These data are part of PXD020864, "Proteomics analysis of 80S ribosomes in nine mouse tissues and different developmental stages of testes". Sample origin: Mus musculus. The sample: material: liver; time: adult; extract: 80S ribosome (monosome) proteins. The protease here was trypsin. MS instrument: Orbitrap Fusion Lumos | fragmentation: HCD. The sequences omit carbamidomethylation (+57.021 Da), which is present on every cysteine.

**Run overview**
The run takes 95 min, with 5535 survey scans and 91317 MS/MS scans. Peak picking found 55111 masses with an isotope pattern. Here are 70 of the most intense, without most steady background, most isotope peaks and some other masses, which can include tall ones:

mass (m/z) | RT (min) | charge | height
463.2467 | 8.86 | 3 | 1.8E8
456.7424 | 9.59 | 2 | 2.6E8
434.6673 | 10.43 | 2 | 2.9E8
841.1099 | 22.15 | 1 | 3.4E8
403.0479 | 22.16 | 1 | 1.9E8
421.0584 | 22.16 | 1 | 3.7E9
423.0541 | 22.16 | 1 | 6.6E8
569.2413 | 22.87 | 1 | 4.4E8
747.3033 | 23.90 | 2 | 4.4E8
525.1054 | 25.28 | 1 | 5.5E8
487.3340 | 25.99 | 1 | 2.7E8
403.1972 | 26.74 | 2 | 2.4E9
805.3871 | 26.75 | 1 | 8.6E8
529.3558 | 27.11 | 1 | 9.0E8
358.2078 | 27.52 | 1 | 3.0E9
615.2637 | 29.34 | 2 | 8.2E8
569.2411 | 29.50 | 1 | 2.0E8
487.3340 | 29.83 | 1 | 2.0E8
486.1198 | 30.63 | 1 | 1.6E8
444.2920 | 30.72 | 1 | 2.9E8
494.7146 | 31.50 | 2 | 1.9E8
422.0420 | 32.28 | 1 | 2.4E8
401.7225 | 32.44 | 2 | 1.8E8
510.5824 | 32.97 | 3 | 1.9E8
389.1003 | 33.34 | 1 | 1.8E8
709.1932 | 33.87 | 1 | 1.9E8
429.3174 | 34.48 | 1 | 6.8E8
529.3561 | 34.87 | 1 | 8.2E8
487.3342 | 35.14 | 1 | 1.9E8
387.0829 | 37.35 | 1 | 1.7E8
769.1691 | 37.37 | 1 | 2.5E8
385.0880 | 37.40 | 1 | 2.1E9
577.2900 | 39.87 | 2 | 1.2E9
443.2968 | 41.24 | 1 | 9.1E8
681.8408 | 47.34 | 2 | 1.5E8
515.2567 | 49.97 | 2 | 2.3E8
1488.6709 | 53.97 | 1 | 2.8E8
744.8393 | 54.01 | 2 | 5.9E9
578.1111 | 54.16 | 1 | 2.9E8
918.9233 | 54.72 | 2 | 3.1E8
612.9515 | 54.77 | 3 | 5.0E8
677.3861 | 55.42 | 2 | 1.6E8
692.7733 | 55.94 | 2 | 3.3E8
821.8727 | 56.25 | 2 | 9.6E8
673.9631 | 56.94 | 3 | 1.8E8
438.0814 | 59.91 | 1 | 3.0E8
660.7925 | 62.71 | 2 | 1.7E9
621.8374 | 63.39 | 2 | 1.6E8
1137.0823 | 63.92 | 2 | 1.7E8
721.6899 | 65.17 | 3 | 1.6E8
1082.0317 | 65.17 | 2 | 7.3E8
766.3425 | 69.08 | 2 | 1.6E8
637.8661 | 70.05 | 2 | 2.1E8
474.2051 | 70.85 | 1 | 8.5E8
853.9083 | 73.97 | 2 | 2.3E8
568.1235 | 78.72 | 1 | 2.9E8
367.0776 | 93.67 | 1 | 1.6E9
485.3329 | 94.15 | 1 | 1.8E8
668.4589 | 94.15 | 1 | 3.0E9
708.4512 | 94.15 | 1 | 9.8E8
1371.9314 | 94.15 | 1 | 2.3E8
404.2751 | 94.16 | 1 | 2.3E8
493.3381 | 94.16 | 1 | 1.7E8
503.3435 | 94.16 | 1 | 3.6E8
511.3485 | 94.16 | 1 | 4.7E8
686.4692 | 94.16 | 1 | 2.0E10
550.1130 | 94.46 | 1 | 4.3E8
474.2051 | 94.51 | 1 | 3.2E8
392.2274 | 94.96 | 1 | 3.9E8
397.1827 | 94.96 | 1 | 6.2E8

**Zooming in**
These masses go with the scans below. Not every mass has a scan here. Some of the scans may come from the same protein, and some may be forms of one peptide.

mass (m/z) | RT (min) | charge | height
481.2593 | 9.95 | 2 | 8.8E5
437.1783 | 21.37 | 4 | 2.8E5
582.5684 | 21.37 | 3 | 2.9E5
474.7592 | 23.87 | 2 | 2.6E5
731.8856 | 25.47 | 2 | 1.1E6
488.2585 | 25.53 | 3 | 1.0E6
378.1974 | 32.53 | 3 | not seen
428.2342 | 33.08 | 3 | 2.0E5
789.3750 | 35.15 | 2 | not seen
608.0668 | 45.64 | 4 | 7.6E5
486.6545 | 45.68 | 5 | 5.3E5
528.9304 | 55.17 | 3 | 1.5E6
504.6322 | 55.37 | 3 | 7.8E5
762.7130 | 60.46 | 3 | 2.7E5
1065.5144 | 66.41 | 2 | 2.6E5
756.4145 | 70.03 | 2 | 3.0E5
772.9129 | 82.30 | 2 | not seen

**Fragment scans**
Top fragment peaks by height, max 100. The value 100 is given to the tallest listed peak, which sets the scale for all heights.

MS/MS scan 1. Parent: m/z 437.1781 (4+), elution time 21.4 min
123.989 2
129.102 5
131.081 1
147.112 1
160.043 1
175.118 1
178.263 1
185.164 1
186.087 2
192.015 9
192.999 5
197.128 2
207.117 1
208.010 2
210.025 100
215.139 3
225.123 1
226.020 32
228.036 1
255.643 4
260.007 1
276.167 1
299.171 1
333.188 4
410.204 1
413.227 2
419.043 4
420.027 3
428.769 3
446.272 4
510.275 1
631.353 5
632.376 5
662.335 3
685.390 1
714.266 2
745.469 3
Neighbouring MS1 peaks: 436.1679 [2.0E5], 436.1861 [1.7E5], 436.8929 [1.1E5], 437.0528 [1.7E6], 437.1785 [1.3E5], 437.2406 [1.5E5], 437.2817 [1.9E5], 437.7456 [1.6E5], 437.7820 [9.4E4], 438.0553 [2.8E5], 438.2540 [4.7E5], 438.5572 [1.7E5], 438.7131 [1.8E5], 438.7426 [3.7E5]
Peak labels:
y1	175.118
y2	276.167
y3	413.227
y3^2+	207.117
y4	510.275
y4^2+	255.643
Proposed peptides:
* CECQAGFHMDPHTR - 90%
Protein: Low-density lipoprotein receptor (Ldlr, P35951)

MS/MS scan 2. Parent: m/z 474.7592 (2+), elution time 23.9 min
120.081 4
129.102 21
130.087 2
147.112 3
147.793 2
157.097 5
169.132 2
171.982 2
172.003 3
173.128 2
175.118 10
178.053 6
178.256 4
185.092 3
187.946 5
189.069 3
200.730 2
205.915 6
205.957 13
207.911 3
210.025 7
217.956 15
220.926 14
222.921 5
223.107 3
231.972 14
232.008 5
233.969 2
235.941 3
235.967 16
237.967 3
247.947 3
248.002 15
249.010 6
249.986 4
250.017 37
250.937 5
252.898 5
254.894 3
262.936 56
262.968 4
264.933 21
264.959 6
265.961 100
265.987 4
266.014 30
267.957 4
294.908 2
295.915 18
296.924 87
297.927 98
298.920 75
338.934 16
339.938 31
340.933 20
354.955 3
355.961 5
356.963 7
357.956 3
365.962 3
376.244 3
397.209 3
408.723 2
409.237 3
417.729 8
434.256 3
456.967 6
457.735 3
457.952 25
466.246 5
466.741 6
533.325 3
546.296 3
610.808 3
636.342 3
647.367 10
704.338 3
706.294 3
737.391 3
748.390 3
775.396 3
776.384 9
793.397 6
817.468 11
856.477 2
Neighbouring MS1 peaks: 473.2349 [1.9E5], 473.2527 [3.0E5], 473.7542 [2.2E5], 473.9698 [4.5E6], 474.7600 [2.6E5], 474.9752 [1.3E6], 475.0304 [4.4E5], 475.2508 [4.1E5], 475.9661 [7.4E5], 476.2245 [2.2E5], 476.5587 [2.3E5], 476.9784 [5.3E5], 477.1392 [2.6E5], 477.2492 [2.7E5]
Peak labels:
y1	175.118
y3	434.256
y4	533.325
y5	647.367
y7	817.468
y7^2+	409.237
b2	189.069
p-17^2+	466.246
Proposed peptides:
* MGINVMKR - 90%
Protein: Fatty acid-binding protein, intestinal (Fabp2, P55050)

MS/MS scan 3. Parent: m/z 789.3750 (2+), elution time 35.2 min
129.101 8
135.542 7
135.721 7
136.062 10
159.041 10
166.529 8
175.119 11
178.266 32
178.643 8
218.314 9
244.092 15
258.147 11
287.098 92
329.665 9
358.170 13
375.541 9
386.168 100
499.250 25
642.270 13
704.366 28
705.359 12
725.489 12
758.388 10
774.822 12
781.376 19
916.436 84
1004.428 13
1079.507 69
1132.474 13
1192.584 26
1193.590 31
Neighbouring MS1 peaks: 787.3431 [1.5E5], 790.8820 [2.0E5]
Peak labels:
y6	704.366
y8	916.436
y9	1079.507
y10	1192.584
b1	159.041
b2	287.098
b3	386.168
b4	499.250
y1-18	129.101
y2-17	258.147
a3	358.170
internal DQ	244.092
internal PDGKED	642.270
y10 iso1	1193.590
Proposed peptides:
* (carb)-DQVIYPDGKEDQK - 85%
Protein: ATP-binding cassette sub-family D member 3 (Abcd3, P55096)

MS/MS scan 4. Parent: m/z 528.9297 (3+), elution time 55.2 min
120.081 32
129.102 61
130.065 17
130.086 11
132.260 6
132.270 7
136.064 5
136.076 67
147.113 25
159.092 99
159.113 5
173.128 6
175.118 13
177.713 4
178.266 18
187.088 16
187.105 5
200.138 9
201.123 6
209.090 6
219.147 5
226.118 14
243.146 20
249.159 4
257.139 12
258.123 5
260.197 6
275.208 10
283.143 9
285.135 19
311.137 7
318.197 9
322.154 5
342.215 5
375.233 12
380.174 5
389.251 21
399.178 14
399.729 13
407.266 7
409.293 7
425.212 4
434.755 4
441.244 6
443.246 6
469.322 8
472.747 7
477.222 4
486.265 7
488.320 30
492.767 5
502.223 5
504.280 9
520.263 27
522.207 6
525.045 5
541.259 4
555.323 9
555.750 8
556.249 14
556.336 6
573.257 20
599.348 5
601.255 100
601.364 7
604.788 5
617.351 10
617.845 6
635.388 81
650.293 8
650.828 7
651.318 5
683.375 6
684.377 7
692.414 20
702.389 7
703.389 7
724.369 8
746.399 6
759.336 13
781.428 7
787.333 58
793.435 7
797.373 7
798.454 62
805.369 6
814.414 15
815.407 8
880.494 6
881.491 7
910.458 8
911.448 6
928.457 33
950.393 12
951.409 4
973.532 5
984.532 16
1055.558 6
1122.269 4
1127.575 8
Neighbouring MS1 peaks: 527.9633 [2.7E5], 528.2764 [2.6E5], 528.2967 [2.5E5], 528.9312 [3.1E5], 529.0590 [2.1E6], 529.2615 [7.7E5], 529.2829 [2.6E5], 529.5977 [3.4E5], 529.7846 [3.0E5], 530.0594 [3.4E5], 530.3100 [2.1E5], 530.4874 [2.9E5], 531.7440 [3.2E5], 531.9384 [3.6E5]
Peak labels:
y1	147.113
y2	275.208
y3	389.251
y4	488.320
y5	635.388
y5^2+	318.197
y6	798.454
y6^2+	399.729
y7	984.532
y7^2+	492.767
y8	1055.558
y11^2+	650.828
y12^2+	724.369
b2	285.135
b4	399.178
b6	601.255
b7	787.333
b8	950.393
y1-18	129.102
y1-17	130.086
y6-17	781.428
a2	257.139
a6	573.257
a7	759.336
internal NK	243.146
internal AW	258.123
internal YF-28	283.143
internal YF	311.137
internal VNK	342.215
imm(F)	120.081
imm(Y)	136.076
imm(W)	159.092
Proposed peptides:
* HFGGMAWYFVNKK - 99%
Protein: Small ribosomal subunit protein mS22 (Mrps22, Q9CXW2)

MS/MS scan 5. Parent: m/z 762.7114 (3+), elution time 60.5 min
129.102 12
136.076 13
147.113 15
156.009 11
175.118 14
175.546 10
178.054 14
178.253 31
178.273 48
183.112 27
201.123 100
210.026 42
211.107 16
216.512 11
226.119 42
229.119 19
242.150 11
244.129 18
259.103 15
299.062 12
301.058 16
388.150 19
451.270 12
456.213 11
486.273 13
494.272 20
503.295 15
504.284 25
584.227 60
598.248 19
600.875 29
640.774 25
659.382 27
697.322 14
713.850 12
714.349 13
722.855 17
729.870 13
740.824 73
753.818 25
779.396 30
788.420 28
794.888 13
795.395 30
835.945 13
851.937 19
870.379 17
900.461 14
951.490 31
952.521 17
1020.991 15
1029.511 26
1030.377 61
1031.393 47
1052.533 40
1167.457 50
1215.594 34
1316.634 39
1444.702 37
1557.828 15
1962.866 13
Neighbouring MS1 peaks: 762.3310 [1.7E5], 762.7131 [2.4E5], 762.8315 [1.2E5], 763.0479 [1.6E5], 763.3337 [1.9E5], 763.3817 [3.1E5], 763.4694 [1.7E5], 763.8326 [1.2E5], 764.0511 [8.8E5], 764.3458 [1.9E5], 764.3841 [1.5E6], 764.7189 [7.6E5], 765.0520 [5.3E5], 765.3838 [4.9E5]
Peak labels:
y1	175.118
y4	503.295
y6	659.382
y7	788.420
y8	951.490
y9	1052.533
y10	1215.594
y11	1316.634
y12	1444.702
y12^2+	722.855
y13^2+	779.396
y14^2+	835.945
y15^2+	900.461
y18^2+	1029.511
b2	229.119
y4-17	486.273
y12-18^2+	713.850
y12-17^2+	714.349
y18-17^2+	1020.991
b2-18	211.107
b6-18	598.248
a2	201.123
internal VSG-18	226.119
internal VSG	244.129
internal SGN	259.103
imm(Y)	136.076
Proposed peptides:
* EVSGNELIQTYTYEGVEAKR - 99%
Protein: Fatty acid-binding protein, intestinal (Fabp2, P55050)

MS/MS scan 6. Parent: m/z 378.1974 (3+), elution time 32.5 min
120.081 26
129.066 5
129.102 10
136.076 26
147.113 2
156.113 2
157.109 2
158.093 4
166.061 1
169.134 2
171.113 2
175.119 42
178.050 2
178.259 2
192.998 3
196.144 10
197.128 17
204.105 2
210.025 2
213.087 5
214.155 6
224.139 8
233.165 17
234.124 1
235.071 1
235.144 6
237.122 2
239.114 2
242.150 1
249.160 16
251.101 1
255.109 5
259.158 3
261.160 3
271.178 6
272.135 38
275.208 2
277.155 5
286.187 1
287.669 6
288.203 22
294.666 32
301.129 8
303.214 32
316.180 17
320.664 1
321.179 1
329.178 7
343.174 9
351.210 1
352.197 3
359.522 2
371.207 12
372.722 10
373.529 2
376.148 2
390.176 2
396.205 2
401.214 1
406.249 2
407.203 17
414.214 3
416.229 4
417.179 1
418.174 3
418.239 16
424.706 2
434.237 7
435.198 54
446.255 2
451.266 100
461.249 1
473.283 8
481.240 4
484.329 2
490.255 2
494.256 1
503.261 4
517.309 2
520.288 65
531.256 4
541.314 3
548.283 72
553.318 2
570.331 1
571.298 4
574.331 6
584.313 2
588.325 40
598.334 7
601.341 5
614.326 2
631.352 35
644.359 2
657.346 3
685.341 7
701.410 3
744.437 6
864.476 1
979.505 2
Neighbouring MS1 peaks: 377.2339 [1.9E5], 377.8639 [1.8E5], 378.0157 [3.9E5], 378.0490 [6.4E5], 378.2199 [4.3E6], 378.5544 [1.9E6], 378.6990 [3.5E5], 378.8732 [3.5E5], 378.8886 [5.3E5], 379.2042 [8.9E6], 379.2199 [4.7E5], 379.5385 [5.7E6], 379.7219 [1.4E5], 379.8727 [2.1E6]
Peak labels: -
Proposed peptides: unidentified

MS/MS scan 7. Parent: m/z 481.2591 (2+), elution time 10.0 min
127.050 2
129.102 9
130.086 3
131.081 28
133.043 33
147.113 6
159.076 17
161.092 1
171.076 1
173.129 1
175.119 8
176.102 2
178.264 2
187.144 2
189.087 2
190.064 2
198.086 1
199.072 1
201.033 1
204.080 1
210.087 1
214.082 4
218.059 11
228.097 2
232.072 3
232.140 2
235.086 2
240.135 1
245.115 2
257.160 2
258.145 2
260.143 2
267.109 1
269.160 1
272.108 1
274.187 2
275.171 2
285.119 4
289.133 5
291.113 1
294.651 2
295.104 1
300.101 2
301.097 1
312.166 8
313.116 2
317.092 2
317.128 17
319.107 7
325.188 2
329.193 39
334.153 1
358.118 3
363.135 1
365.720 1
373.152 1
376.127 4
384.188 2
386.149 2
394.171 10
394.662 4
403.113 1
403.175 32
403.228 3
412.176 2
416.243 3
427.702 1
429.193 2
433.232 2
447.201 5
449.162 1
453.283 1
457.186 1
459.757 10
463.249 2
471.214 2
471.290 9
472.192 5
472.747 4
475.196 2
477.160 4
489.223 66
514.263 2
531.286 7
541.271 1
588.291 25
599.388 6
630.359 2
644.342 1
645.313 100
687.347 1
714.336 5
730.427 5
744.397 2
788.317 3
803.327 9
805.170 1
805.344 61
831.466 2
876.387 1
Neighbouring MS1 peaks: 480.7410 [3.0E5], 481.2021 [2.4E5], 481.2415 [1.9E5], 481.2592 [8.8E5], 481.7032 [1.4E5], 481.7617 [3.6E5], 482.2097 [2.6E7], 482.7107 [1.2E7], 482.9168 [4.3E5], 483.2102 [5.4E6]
Peak labels:
y1	147.113
y2	275.171
y4	471.290
y5	599.388
y6	730.427
y6^2+	365.720
y7	831.466
y7^2+	416.243
b3	363.135
b5	588.291
b6	687.347
y1-18	129.102
y1-17	130.086
y2-18	257.160
y2-17	258.145
y4-18	453.283
b2-18	214.082
p-17^2+	472.747
Proposed peptides:
* (carb)-STMKPVQK - 35%
Protein: Endoplasmic reticulum chaperone BiP (Hspa5, P20029), if the peptide is right

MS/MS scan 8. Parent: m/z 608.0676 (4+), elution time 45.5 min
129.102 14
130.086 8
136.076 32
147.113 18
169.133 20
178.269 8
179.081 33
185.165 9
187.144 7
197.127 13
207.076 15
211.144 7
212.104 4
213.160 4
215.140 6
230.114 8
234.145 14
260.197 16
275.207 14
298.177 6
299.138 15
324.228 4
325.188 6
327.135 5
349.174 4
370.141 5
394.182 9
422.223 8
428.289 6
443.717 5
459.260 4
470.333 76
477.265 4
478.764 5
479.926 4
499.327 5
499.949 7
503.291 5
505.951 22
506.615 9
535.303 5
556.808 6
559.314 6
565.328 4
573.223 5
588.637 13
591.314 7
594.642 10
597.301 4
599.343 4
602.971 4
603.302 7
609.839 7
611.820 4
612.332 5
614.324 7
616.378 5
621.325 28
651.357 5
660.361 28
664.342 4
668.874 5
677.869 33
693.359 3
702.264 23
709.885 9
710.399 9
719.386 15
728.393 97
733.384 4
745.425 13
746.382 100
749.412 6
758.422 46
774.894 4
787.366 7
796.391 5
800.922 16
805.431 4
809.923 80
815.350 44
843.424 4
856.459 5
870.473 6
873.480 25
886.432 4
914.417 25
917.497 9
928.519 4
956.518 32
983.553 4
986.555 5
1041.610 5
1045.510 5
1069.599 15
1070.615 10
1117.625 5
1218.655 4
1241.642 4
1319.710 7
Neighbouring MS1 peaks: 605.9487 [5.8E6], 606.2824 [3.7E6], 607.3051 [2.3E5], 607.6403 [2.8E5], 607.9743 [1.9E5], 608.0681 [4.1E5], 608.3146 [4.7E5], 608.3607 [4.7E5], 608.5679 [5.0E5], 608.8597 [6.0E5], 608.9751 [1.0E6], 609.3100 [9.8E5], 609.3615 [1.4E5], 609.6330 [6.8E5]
Peak labels:
y1	147.113
y2	275.207
y8	917.497
y8^2+	459.260
y10	1117.625
y10^2+	559.314
y11	1218.655
y11^2+	609.839
y12	1319.710
y12^2+	660.361
y14^2+	758.422
y14^3+	505.951
b5	573.223
b6	702.264
b7	815.350
b8	914.417
y1-18	129.102
y1-17	130.086
y12-18^2+	651.357
y14-18^2+	749.412
internal PVT	298.177
internal PVTTTV	599.343
Proposed peptides:
* GCFHAEIVPVTTTVLNDKGDKK - 99%
Protein: 3-ketoacyl-CoA thiolase B, peroxisomal (Acaa1b, Q8VCH0)

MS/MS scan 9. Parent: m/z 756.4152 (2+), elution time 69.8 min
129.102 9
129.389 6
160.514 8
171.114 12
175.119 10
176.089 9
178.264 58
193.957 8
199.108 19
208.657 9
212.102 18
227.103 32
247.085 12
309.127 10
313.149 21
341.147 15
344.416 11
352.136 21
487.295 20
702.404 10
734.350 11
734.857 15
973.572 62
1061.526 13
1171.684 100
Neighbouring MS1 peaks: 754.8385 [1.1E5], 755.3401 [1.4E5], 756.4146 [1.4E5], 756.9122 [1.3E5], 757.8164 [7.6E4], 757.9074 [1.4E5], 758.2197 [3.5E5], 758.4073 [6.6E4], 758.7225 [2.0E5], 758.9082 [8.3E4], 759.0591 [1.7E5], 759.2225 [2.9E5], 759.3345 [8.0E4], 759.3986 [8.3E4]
Peak labels:
y1	175.119
y8	973.572
y8^2+	487.295
y10	1171.684
b3	212.102
b4	341.147
a4	313.149
internal PT-28	171.114
internal PT	199.108
internal PE	227.103
Proposed peptides:
* GGPEPTPLVQTFLR - 70%
Protein: Vitamin K-dependent gamma-carboxylase (Ggcx, Q9QYC7), if the peptide is right

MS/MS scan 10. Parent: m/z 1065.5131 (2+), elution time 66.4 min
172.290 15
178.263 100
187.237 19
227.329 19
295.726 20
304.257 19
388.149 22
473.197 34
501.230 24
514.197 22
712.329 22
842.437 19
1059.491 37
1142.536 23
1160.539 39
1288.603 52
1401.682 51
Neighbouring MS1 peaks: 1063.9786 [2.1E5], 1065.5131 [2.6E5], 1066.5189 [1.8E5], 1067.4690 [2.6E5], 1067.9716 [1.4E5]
Against scan 5, this peptide measures about 156.10 Da lighter. Shifted by that mass: that scan's y10 to 1059.491 (y9 here), y11 to 1160.539 (y10 here), y12 to 1288.603 (y11 here).
Peak labels:
y9	1059.491
y10	1160.539
y11	1288.603
y12	1401.682
y10-18	1142.536
Proposed peptides:
* EVSGNELIQTYTYEGVEAK - 60%
Protein: Fatty acid-binding protein, intestinal (Fabp2, P55050), if the peptide is right

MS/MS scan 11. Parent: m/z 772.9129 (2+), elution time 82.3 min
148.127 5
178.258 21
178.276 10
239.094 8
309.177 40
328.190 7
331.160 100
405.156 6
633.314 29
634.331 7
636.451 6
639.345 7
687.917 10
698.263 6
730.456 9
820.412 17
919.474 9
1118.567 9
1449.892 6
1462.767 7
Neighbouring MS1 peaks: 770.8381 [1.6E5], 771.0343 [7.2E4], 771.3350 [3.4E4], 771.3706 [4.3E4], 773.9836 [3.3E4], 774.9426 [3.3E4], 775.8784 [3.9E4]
Peak labels:
y5	634.331
y6	820.412
y7	919.474
y9	1118.567
b3	328.190
Proposed peptides:
* VDIVQAVWSPFQR - 90%
Protein: Vitamin K-dependent gamma-carboxylase (Ggcx, Q9QYC7)

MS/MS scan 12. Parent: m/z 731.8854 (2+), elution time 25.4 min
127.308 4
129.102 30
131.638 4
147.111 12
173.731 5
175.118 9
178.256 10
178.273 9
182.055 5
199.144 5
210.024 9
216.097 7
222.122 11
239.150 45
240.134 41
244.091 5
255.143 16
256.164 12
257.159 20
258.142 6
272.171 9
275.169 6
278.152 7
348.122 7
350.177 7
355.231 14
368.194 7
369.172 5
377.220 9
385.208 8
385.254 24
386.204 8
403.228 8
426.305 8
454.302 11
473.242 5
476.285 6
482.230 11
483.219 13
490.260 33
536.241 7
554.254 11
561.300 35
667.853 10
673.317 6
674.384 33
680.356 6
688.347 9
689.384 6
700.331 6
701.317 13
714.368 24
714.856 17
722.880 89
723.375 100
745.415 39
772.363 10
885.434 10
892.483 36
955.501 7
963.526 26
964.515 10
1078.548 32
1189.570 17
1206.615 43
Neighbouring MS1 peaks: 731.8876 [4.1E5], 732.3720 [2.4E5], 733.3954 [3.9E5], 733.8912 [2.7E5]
Peak labels:
y1	147.111
y2	275.169
y3	403.228
y4	490.260
y5	561.300
y6	674.384
y7	745.415
y8	892.483
y9	963.526
y10	1078.548
y11	1206.615
y12^2+	667.853
b2	257.159
y1-18	129.102
y2-17	258.142
y3-17	386.204
y11-17	1189.570
b2-18	239.150
b2-17	240.134
b3-17	368.194
b4-18	482.230
b4-17	483.219
b5-17	554.254
b6-18	700.331
b6-17	701.317
b7-17	772.363
b8-17	885.434
b9-18	955.501
p-18^2+	722.880
p-17^2+	723.375
internal SQ	216.097
internal QD	244.091
internal ALA	256.164
Proposed peptides:
* QKQDAFALASQQK - 99%
Protein: 3-ketoacyl-CoA thiolase B, peroxisomal (Acaa1b, Q8VCH0)

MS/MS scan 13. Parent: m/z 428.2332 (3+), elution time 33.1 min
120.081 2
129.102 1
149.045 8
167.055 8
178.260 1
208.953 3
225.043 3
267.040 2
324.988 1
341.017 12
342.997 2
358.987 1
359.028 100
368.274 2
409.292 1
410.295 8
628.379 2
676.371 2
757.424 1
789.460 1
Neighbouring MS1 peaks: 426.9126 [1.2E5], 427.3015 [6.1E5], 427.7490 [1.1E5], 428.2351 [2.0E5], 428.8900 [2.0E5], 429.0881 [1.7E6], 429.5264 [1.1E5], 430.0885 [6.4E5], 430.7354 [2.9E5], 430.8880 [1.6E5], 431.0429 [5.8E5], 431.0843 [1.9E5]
Peak labels:
y6	676.371
y7	789.460
imm(F)	120.081
Proposed peptides:
* AQFFLGTTNKR - 60%
Protein: Armadillo repeat-containing protein 1 (Armc1, Q9D7A8), if the peptide is right

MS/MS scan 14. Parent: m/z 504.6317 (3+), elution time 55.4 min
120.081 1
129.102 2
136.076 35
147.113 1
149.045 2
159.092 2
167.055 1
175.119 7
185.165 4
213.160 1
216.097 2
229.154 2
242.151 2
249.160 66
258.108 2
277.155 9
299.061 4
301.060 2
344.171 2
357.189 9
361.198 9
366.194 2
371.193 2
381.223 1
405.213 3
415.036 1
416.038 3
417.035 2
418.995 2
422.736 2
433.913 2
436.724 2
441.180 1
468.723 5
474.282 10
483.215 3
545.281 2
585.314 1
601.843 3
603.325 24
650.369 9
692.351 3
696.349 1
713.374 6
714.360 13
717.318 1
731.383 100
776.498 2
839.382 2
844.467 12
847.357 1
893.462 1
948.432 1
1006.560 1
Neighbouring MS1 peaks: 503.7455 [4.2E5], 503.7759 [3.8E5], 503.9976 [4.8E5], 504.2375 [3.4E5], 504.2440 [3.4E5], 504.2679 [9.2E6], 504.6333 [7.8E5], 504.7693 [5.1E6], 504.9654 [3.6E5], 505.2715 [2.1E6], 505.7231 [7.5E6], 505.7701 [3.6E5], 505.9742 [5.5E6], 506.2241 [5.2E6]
Peak labels:
y1	147.113
y8	1006.560
y10^2+	601.843
y11^2+	650.369
y11^3+	433.913
b2	213.160
y1-18	129.102
a2	185.165
imm(F)	120.081
Proposed peptides:
* VLPPVIFKDENLK - 90%
Protein: Small ribosomal subunit protein mS22 (Mrps22, Q9CXW2)
Likely also present: YIQELWR (2+, m/z 504.27): y1 175.119, b2 277.155, y2 361.198, b3 405.213, y3 474.282, y4 603.325, y5 731.383, y6 844.467

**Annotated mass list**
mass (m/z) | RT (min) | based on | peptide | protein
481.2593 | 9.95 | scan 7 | (carb)-STMKPVQK (only a guess) | Hspa5, if the peptide is right
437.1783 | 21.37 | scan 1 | CECQAGFHMDPHTR | Ldlr
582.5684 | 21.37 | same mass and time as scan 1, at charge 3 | CECQAGFHMDPHTR | Ldlr
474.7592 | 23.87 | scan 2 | MGINVMKR | Fabp2
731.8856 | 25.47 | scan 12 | QKQDAFALASQQK | Acaa1b
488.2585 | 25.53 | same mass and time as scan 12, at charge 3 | QKQDAFALASQQK | Acaa1b
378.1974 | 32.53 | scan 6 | unknown | -
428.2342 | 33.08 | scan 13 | AQFFLGTTNKR (uncertain) | Armc1, if the peptide is right
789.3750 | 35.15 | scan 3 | (carb)-DQVIYPDGKEDQK | Abcd3
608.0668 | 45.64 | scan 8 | GCFHAEIVPVTTTVLNDKGDKK | Acaa1b
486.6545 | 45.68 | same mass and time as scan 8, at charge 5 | GCFHAEIVPVTTTVLNDKGDKK | Acaa1b
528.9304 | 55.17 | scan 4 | HFGGMAWYFVNKK | Mrps22
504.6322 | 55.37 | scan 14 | VLPPVIFKDENLK | Mrps22
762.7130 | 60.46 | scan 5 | EVSGNELIQTYTYEGVEAKR | Fabp2
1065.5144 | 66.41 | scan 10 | EVSGNELIQTYTYEGVEAK (uncertain) | Fabp2, if the peptide is right
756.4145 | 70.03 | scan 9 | GGPEPTPLVQTFLR (uncertain) | Ggcx, if the peptide is right
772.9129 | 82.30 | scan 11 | VDIVQAVWSPFQR | Ggcx

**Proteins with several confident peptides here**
- Scans 2 and 5: 2 peptides of Fatty acid-binding protein, intestinal (Fabp2, P55050). These scans cover residues 22-29 and 108-127 of its 132 residues. Scan 10 may belong here too.
- Scans 4 and 14: 2 peptides of Small ribosomal subunit protein mS22 (Mrps22, Q9CXW2). These scans cover residues 203-215 and 266-278 of its 359 residues.
- Scans 8 and 12: 2 peptides of 3-ketoacyl-CoA thiolase B, peroxisomal (Acaa1b, Q8VCH0). These scans cover residues 197-209 and 217-238 of its 424 residues.